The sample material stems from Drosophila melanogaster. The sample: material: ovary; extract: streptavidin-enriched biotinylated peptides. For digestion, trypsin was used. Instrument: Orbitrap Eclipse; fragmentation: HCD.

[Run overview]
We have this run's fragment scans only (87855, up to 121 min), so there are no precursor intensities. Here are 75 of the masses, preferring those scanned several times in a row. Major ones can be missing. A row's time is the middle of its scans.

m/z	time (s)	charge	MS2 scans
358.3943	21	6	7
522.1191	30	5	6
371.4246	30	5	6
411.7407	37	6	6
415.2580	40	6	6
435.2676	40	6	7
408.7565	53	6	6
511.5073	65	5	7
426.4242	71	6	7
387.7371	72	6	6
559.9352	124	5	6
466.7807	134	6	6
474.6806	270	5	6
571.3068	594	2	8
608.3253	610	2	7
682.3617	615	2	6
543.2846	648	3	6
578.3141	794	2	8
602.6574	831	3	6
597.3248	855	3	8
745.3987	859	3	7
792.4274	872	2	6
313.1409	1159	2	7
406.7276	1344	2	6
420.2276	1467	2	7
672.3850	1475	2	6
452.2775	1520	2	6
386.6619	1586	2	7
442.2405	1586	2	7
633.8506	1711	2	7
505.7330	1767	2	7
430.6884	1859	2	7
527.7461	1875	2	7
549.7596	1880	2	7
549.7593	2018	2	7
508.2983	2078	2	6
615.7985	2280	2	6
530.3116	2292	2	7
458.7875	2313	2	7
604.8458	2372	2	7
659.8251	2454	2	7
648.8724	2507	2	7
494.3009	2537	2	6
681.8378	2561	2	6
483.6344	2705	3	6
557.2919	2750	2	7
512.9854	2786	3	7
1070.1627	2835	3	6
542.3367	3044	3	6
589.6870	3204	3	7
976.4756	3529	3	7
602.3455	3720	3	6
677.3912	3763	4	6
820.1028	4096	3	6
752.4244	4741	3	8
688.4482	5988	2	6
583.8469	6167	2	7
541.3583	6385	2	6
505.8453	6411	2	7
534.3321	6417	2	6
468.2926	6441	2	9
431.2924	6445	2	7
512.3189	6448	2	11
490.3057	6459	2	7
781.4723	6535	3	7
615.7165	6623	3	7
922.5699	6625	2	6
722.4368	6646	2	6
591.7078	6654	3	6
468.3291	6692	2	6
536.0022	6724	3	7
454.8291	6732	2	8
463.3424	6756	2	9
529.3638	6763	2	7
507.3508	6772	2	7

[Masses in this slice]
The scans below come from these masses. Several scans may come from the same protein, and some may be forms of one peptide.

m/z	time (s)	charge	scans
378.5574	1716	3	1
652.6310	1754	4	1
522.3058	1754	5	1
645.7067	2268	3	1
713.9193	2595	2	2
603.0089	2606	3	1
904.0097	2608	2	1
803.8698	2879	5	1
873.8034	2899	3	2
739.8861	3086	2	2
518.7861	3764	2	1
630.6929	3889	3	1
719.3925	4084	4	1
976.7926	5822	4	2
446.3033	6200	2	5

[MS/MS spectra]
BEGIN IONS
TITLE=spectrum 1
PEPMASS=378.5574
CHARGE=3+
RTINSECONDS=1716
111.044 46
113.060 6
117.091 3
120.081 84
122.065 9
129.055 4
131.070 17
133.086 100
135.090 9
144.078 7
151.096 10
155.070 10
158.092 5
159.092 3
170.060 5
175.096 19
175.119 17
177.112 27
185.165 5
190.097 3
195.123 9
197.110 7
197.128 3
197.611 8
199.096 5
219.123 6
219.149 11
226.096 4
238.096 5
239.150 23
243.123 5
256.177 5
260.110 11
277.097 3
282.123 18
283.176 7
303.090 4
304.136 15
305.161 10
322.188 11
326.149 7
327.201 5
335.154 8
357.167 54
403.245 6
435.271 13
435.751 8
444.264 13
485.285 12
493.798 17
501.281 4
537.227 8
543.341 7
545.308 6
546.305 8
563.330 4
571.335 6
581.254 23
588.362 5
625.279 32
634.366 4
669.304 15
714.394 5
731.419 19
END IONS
Candidate: FVRPAQLFR - 99%
Protein: Nucleolar protein 6 (Mat89Ba, Q8IH00)
Marked peaks:
120.081	imm F
158.092	y1-NH3
175.119	y1
219.149	a2
305.161	y2-NH3
322.188	y2
403.245	b3
435.271	y3
435.751	y7-NH3^2+
444.264	y7^2+
485.285	y8-NH3^2+
493.798	y8^2+
543.341	a5
546.305	y4-NH3
563.330	y4
571.335	b5
634.366	y5
714.394	y6-NH3
731.419	y6

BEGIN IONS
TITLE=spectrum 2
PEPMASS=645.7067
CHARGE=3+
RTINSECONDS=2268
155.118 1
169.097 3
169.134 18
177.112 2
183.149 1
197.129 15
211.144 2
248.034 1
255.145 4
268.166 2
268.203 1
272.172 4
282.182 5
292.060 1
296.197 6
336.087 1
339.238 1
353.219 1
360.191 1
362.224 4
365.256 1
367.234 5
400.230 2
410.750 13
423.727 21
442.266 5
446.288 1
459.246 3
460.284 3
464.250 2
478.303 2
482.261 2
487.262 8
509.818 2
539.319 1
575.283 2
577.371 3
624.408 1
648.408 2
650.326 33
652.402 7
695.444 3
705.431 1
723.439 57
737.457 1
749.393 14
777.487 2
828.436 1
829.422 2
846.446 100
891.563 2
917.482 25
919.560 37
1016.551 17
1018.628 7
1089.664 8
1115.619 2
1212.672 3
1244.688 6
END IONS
Candidate: KIEAPLAPVVAPVYSQPR - 99%
Protein: Chorion protein S36 (Cp36, P07182)
Marked peaks:
169.097	internal-AP
169.134	internal-PV-CO
177.112	b3-H2O^2+
183.149	internal-PL-CO
197.129	internal-PV
211.144	internal-PL
255.145	y2-NH3
268.166	internal-APV
272.172	y2
282.182	internal-APL
296.197	internal-PVV
353.219	b3-H2O
360.191	internal-PVY
362.224	b7^2+
367.234	internal-APVV
400.230	y3
410.750	b8^2+
423.727	y7^2+
442.266	b4
459.246	y8^2+
460.284	b9^2+
478.303	internal-PLAPV
487.262	y4
509.818	b10^2+
539.319	b5
575.283	internal-PVYSQ
577.371	internal-PLAPVV
624.408	a6
650.326	y5
652.402	b6
695.444	a7
705.431	b7-H2O
723.439	b7
749.393	y6
828.436	y7-H2O
829.422	y7-NH3
846.446	y7
891.563	a9
917.482	y8
919.560	b9
1016.551	y9
1018.628	b10
1089.664	b11
1115.619	y10
1212.672	y11

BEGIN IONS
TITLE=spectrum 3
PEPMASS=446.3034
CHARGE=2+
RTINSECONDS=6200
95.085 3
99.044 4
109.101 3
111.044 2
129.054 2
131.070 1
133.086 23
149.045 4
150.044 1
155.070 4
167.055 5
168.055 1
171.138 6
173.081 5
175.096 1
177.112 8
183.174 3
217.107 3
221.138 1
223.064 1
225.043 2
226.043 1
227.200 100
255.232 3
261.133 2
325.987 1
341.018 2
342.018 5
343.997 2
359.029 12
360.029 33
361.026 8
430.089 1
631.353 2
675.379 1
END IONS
Candidate: no reliable match

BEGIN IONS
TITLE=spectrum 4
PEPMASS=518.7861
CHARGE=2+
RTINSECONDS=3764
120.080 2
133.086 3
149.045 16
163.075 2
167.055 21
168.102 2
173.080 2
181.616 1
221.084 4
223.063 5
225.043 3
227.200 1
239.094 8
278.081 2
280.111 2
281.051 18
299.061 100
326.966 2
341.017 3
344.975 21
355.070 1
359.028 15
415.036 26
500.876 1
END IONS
Candidate: C[Carbamidomethyl]FLAWLVK - 60%
Protein: Regulator of nonsense transcripts 1 homolog (Upf1, Q9VYS3), if the peptide is right
Marked peaks:
120.080	imm F
280.111	a2

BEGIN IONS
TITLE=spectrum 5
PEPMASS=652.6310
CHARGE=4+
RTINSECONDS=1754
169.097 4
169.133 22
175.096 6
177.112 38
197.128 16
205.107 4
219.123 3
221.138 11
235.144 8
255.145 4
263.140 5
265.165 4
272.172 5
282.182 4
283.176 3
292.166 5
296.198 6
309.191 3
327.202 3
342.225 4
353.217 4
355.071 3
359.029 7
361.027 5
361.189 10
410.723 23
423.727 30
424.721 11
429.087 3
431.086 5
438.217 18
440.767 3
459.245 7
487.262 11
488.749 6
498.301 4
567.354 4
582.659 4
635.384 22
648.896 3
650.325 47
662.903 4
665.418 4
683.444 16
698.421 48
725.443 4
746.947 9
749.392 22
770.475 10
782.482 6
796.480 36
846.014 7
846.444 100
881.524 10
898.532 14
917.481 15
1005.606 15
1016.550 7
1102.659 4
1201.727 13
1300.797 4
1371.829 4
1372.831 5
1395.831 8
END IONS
Relative to scan 2, this peptide measures about 672.40 Da heavier. Recurring here: that scan's y4, y5, y6, y7, y7^2+, y8, y8^2+ and y9. Shifted by that mass, divided by the ion's charge: that scan's b7 to 1395.831 (b13 here), b7^2+ to 698.421 (b13^2+ here), b8^2+ to 746.947 (b14^2+ here), b9^2+ to 796.480 (b15^2+ here), b10^2+ to 846.014 (b16^2+ here).
Candidate: VYKPGKKIEAPLAPVVAPVYSQPR - 90%
Protein: Chorion protein S36 (Cp36, P07182)
Marked peaks:
169.097	internal-AP
169.133	internal-PV-CO
197.128	internal-PV
235.144	a2
255.145	y2-NH3
263.140	b2
272.172	y2
282.182	internal-APL
283.176	internal-KPG
292.166	internal-YK
296.198	internal-PVV
353.217	internal-APLA
423.727	y7^2+
459.245	y8^2+
487.262	y4
498.301	b14^3+
650.325	y5
662.903	b12^2+
698.421	b13^2+
746.947	b14^2+
749.392	y6
796.480	b15^2+
846.014	b16^2+
846.444	y7
917.481	y8
1016.550	y9
1395.831	b13

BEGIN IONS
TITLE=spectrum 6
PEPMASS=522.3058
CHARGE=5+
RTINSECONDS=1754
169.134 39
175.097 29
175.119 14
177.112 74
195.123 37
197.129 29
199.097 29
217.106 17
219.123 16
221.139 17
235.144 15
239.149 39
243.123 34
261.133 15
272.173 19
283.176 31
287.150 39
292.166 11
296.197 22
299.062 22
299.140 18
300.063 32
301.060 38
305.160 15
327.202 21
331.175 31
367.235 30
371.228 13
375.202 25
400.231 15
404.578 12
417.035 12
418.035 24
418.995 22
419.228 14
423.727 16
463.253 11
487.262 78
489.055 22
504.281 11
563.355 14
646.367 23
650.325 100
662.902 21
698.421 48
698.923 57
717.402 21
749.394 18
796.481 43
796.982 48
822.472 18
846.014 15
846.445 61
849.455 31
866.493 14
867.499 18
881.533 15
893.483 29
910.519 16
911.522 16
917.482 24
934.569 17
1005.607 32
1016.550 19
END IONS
Same neutral mass as scan 5, in a different charge state and at about the same time. Recurring here: that scan's y2, y4, y5, y6, y7, y7^2+, y8 and y9.
Candidate: VYKPGKKIEAPLAPVVAPVYSQPR - 99%
Protein: Chorion protein S36 (Cp36, P07182)
Marked peaks:
175.119	y1
235.144	a2
272.173	y2
283.176	internal-KPG
296.197	internal-PVV
367.235	internal-APVV
371.228	internal-KIE
375.202	y6^2+
400.231	y3
404.578	b11^3+
423.727	y7^2+
487.262	y4
563.355	internal-PVVAPV
650.325	y5
662.902	b12^2+
698.421	b13^2+
698.923	b13^2+ isotope
749.394	y6
796.481	b15^2+
796.982	b15^2+ isotope
846.014	b16^2+
846.445	y7
881.533	b17^2+
917.482	y8
1016.550	y9

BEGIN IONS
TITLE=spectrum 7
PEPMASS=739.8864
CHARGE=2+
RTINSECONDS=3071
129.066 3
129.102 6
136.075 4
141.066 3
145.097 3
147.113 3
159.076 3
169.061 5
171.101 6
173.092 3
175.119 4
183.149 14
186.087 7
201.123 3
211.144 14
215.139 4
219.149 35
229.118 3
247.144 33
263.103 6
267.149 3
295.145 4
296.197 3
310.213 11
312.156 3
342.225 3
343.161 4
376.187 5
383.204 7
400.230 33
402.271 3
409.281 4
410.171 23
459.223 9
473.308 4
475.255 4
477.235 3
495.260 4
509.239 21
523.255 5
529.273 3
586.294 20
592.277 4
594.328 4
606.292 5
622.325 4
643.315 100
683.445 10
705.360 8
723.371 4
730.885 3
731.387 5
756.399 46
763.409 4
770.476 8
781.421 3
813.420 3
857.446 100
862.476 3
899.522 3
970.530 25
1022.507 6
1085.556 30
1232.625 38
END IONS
Candidate: VFFDITIGGEPAGR - 99%
Protein: Peptidyl-prolyl cis-trans isomerase (Dmel\CG2852, Q9W227)
Marked peaks:
129.066	internal-AG
175.119	y1
215.139	internal-IT
219.149	a2
247.144	b2
263.103	internal-FD
267.149	internal-FF-CO
295.145	internal-FF
376.187	internal-FDI
383.204	y4-NH3
400.230	y4
410.171	internal-FFD
477.235	internal-FDIT
509.239	b4
523.255	internal-FFDI
529.273	y5
586.294	y6
594.328	a5
622.325	b5
643.315	y7
705.360	b6-H2O
723.371	b6
730.885	p-H2O^2+
731.387	p-H2O^2+ isotope
756.399	y8
857.446	y9
970.530	y10
1085.556	y11
1232.625	y12
Probable co-eluting peptide: LDNLC[Carbamidomethyl]VIFDVNR, 2+, precursor 739.38. Ions: b2 229.118, b3 343.161, y6 763.409, y7 862.476, y8 1022.507

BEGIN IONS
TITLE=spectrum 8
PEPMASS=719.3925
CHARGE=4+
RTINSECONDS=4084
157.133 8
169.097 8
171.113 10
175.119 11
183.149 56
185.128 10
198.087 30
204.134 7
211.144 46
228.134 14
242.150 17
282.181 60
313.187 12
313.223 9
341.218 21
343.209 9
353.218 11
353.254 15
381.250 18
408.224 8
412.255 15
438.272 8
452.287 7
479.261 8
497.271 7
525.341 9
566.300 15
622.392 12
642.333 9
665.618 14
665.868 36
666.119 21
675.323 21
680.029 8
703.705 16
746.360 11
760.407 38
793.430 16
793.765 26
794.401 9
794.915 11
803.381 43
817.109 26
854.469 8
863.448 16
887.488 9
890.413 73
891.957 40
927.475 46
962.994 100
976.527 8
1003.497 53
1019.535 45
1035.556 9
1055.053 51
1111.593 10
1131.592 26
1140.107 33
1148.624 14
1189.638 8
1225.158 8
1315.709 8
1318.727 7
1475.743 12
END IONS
Candidate: GSAPLAVGLAIAAGHLC[Carbamidomethyl]AIKLSGASMNPAR - 99%
Protein: Aquaporin (Drip, Q9V5Z7)
Marked peaks:
157.133	internal-LA-CO
169.097	internal-AP
171.113	internal-AV
175.119	y1
183.149	internal-PL-CO
185.128	internal-LA
198.087	b3-H2O
211.144	internal-PL
228.134	internal-AVG
242.150	internal-GLA
282.181	internal-APL
313.187	internal-IAAG
313.223	internal-AIK
341.218	internal-LAVG
343.209	y3
353.218	internal-APLA
381.250	internal-PLAV
408.224	b5-H2O
438.272	internal-PLAVG
479.261	b6-H2O
497.271	b6
566.300	y11^2+
642.333	y19^3+
665.618	y27^4+
665.868	y27^4+ isotope
666.119	y27^4+ 2nd isotope
675.323	y6
680.029	y20^3+
703.705	y21^3+
746.360	y7
760.407	y23^3+
793.430	y24^3+
793.765	y24^3+ isotope
794.915	y15^2+
803.381	y8
817.109	y25^3+
863.448	y16^2+
890.413	y9
891.957	y17^2+
927.475	y18^2+
962.994	y19^2+
1003.497	y10
1019.535	y20^2+
1055.053	y21^2+
1111.593	y22^2+
1131.592	y11
1140.107	y23^2+
1189.638	y24^2+
1225.158	y25^2+
1315.709	y13
1475.743	y14

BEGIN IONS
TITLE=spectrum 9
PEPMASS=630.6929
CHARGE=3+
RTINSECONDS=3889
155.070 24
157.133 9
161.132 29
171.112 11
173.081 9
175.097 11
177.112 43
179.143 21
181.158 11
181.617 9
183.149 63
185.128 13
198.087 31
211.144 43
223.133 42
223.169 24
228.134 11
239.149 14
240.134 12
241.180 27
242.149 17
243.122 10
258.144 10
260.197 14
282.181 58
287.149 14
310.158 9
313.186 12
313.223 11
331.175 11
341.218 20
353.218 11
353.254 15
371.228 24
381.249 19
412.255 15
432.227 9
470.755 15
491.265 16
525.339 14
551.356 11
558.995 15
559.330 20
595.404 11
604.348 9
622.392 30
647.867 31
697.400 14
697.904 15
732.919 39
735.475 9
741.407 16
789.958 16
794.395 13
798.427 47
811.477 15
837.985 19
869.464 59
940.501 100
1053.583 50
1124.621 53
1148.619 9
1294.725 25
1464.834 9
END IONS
Compared with scan 8, this peptide measures about 984.48 Da lighter. Shifted by that mass, divided by the ion's charge: that scan's y14 to 491.265 (y4 here), y19^2+ to 470.755 (y9^2+ here), y23^2+ to 647.867 (y13^2+ here), y24^2+ to 697.400 (y14^2+ here), y25^2+ to 732.919 (y15^2+ here).
Candidate: GSAPLAVGLAIAAGHLC[Carbamidomethyl]AIK - 99%
Protein: Aquaporin (Drip, Q9V5Z7)
Marked peaks:
198.087	b3-H2O
228.134	internal-AVG
242.149	internal-GLA
260.197	y2
282.181	internal-APL
313.186	internal-IAAG
313.223	y3-H2O
341.218	internal-LAVG
353.218	internal-APLA
381.249	internal-PLAV
470.755	y9^2+
491.265	y4
551.356	internal-PLAVGL
558.995	y17^3+
559.330	y17^3+ isotope
604.348	y5
647.867	y13^2+
697.400	y14^2+
697.904	y14^2+ isotope
732.919	y15^2+
741.407	y6
798.427	y7
837.985	y17^2+
869.464	y8
940.501	y9
1053.583	y10
1124.621	y11
1294.725	y13
1464.834	y15

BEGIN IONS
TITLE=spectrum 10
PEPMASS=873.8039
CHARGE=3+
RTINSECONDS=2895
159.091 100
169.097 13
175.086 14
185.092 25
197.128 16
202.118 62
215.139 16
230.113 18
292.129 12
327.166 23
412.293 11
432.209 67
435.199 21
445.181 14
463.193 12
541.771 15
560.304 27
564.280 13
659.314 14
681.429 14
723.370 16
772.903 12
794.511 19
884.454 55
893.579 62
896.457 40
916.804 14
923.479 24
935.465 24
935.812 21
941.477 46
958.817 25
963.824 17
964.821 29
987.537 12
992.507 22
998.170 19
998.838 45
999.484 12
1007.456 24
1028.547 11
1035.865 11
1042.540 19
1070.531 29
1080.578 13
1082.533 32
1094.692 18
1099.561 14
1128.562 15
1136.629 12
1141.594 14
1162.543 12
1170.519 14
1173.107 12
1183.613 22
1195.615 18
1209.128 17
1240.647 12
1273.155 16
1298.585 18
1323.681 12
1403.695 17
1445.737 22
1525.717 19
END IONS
Candidate: unidentified

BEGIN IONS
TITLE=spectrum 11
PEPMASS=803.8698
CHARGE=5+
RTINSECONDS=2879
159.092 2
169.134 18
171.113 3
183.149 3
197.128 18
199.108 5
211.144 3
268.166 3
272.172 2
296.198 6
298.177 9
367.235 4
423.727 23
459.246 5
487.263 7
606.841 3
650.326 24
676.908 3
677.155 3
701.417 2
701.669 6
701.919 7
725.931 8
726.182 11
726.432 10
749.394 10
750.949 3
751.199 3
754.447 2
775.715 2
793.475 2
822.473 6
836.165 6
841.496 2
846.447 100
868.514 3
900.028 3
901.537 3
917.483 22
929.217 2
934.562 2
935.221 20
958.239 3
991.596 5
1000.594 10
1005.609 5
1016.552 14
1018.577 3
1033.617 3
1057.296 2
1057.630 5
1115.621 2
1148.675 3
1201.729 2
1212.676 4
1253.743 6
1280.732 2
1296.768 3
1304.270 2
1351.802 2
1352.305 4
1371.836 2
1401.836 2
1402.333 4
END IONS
Relative to scan 5, the neutral mass is about 1407.82 Da heavier. The peaks in common include that scan's y4, y5, y6, y7, y7^2+, y8, y8^2+ and y9. Shifted by that mass, divided by the ion's charge: scan 5's b13^2+ to 1402.333 (b26^2+ here).
Candidate: VPTPLSLNPVYVKVYKPGKKIEAPLAPVVAPVYSQPR - 99%
Protein: Chorion protein S36 (Cp36, P07182)
Marked peaks:
169.134	a2
171.113	internal-VA
183.149	internal-PL-CO
197.128	b2
199.108	internal-PT
211.144	internal-PL
268.166	internal-APV
272.172	y2
296.198	internal-PVV
298.177	b3
367.235	internal-APVV
423.727	y7^2+
459.246	y8^2+
487.263	y4
606.841	y11^2+
650.326	y5
749.394	y6
754.447	b14^2+
822.473	b8
841.496	b23^3+
846.447	y7
900.028	b16^2+
917.483	y8
935.221	b26^3+
1000.594	b28^3+
1016.552	y9
1033.617	b29^3+
1057.296	b30^3+
1057.630	b30^3+ isotope
1115.621	y10
1212.676	y11
1280.732	b12
1402.333	b26^2+

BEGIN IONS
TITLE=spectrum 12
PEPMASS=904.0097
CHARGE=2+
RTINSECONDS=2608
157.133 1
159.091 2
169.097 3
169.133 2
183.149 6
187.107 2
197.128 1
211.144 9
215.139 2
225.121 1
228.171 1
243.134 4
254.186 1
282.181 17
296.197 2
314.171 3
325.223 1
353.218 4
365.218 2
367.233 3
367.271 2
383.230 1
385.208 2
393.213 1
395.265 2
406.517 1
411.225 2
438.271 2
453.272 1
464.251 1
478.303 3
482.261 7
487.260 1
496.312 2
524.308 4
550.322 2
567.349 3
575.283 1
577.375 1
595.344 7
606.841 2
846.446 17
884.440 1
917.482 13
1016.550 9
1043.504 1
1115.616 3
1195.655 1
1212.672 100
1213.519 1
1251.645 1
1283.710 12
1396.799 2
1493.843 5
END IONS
Against scan 2, the neutral mass is about 128.09 Da lighter. The peaks in common include that scan's y4, y7, y8, y9, y10 and y11. Moved by the same mass: that scan's b4 to 314.171 (b3 here), b5 to 411.225 (b4 here), b6 to 524.308 (b5 here), b7 to 595.344 (b6 here).
Candidate: IEAPLAPVVAPVYSQPR - 99%
Protein: Chorion protein S36 (Cp36, P07182)
Marked peaks:
169.097	internal-AP
169.133	internal-PV-CO
183.149	internal-PL-CO
197.128	internal-PV
211.144	internal-PL
215.139	a2
225.121	b2-H2O
243.134	b2
282.181	internal-APL
296.197	internal-PVV
314.171	b3
353.218	internal-APLA
367.233	internal-APVV
383.230	a4
393.213	b4-H2O
411.225	b4
478.303	internal-PLAPV
487.260	y4
496.312	a5
524.308	b5
567.349	a6
575.283	internal-PVYSQ
577.375	internal-PLAPVV
595.344	b6
606.841	y11^2+
846.446	y7
917.482	y8
1016.550	y9
1115.616	y10
1195.655	y11-NH3
1212.672	y11
1283.710	y12
1396.799	y13
1493.843	y14

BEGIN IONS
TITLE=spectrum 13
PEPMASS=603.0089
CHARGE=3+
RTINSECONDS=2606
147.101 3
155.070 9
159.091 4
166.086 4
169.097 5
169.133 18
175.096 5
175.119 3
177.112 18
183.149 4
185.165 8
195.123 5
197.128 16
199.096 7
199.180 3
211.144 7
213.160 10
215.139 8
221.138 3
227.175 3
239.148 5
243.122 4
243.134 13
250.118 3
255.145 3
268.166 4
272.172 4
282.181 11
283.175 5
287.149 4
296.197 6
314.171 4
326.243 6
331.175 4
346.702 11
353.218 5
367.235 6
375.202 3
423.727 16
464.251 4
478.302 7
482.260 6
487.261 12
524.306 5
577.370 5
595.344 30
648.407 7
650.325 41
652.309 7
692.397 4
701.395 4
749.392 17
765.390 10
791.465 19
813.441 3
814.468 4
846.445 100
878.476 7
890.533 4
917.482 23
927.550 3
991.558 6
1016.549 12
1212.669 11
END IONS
Same neutral mass as scan 12, at another charge and at about the same time. Recurring here: that scan's b3, b5, b6, y4, y7, y8, y9 and y11.
Candidate: IEAPLAPVVAPVYSQPR - 99%
Protein: Chorion protein S36 (Cp36, P07182)
Marked peaks:
169.097	internal-AP
169.133	internal-PV-CO
175.119	y1
183.149	internal-PL-CO
197.128	internal-PV
211.144	internal-PL
215.139	a2
243.134	b2
255.145	y2-NH3
268.166	internal-APV
272.172	y2
282.181	internal-APL
296.197	internal-PVV
314.171	b3
353.218	internal-APLA
367.235	internal-APVV
375.202	y6^2+
423.727	y7^2+
478.302	internal-PLAPV
487.261	y4
524.306	b5
577.370	internal-PLAPVV
595.344	b6
650.325	y5
692.397	b7
749.392	y6
791.465	b8
846.445	y7
890.533	b9
917.482	y8
1016.549	y9
1212.669	y11

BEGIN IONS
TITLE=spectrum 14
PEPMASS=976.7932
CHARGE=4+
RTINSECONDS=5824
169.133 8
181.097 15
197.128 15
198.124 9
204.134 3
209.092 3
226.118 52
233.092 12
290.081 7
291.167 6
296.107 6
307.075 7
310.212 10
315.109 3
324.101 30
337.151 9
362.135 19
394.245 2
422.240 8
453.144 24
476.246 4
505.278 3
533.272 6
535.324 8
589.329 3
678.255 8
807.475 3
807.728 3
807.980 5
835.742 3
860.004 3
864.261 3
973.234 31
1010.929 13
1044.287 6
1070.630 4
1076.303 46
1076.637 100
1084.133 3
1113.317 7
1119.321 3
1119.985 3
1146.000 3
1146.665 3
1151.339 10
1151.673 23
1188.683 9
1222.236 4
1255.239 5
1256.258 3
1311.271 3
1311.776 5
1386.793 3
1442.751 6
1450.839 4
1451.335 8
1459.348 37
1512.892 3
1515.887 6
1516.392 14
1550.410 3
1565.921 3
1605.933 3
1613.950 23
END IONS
Candidate: YC[Carbamidomethyl]EPQPVLPQALLVENRILASSIQRVVIQLGQSGK - 90%
Protein: Nucleolar protein 6 (Mat89Ba, Q8IH00)
Marked peaks:
204.134	y2
291.167	y3
296.107	a2
310.212	internal-PVL
324.101	b2
422.240	internal-PQPV
453.144	b3
476.246	y5
535.324	internal-PQPVL
589.329	y6
678.255	b5
973.234	y27^3+
1010.929	y28^3+
1076.303	y30^3+
1076.637	y30^3+ isotope
1084.133	y20^2+
1151.339	y32^3+
1151.673	y32^3+ isotope
1311.271	y24^2+
1311.776	y24^2+ isotope
1450.839	y27-NH3^2+
1451.335	y27-NH3^2+ isotope
1459.348	y27^2+
1512.892	y14
1515.887	y28^2+
1516.392	y28^2+ isotope
1613.950	y30^2+

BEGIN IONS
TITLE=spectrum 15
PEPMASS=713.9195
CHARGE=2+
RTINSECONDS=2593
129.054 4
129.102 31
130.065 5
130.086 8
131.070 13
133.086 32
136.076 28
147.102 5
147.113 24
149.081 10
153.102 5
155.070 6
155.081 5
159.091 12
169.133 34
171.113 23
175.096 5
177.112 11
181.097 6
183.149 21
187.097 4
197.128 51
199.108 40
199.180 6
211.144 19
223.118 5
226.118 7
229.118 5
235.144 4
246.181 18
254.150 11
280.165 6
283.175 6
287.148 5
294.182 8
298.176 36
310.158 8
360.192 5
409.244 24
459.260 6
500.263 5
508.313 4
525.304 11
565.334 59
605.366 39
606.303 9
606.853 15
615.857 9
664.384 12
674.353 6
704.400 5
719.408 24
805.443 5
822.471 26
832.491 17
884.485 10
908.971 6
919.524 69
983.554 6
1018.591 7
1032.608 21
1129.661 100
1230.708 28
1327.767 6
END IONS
Compared with scan 11, the neutral mass is about 2588.49 Da lighter. Shared peaks include scan 11's b2, b3 and b8.
Candidate: VPTPLSLNPVYVK - 99%
Protein: Chorion protein S36 (Cp36, P07182)
Marked peaks:
129.102	y1-H2O
130.086	y1-NH3
136.076	imm Y
147.113	y1
169.133	a2
171.113	internal-PT-CO
181.097	internal-PT-H2O
183.149	internal-PL-CO
197.128	b2
199.108	internal-PT
211.144	internal-PL
246.181	y2
280.165	b3-H2O
298.176	b3
360.192	internal-PVY
409.244	y3
459.260	internal-PVYV
508.313	b5
525.304	internal-PLSLN
565.334	y10^2+
605.366	y5
606.853	y11-H2O^2+
615.857	y11^2+
664.384	y12^2+
719.408	y6
805.443	b8-NH3
822.471	b8
832.491	y7
919.524	b9
1018.591	b10
1032.608	y9
1129.661	y10
1230.708	y11
1327.767	y12

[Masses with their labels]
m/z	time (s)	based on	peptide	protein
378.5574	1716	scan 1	FVRPAQLFR	Mat89Ba
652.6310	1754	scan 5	VYKPGKKIEAPLAPVVAPVYSQPR	Cp36
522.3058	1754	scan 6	VYKPGKKIEAPLAPVVAPVYSQPR	Cp36
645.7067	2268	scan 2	KIEAPLAPVVAPVYSQPR	Cp36
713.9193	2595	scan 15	VPTPLSLNPVYVK	Cp36
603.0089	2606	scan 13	IEAPLAPVVAPVYSQPR	Cp36
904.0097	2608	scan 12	IEAPLAPVVAPVYSQPR	Cp36
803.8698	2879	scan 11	VPTPLSLNPVYVKVYKPGKKIEAPLAPVVAPVYSQPR	Cp36
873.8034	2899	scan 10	not assigned	-
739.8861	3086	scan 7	VFFDITIGGEPAGR	Peptidyl-prolyl cis-trans isomerase (Q9W227)
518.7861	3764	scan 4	C[Carbamidomethyl]FLAWLVK (uncertain)	Upf1, if the peptide is right
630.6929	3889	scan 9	GSAPLAVGLAIAAGHLC[Carbamidomethyl]AIK	Drip
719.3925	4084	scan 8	GSAPLAVGLAIAAGHLC[Carbamidomethyl]AIKLSGASMNPAR	Drip
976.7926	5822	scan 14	YC[Carbamidomethyl]EPQPVLPQALLVENRILASSIQRVVIQLGQSGK	Mat89Ba
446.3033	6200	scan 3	not assigned	-

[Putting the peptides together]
- Scans 1 and 14: 2 peptides of Nucleolar protein 6 (Mat89Ba, Q8IH00). These scans cover residues 708-742 and 995-1003 of its 1193 residues.
- Scans 2, 5, 6, 11, 12, 13 and 15: 5 peptides of Chorion protein S36 (Cp36, P07182). These scans cover residues 201-237 of its 284 residues.
- Scans 8 and 9: 2 peptides of Aquaporin (Drip, Q9V5Z7). These scans cover residues 166-195 of its 245 residues.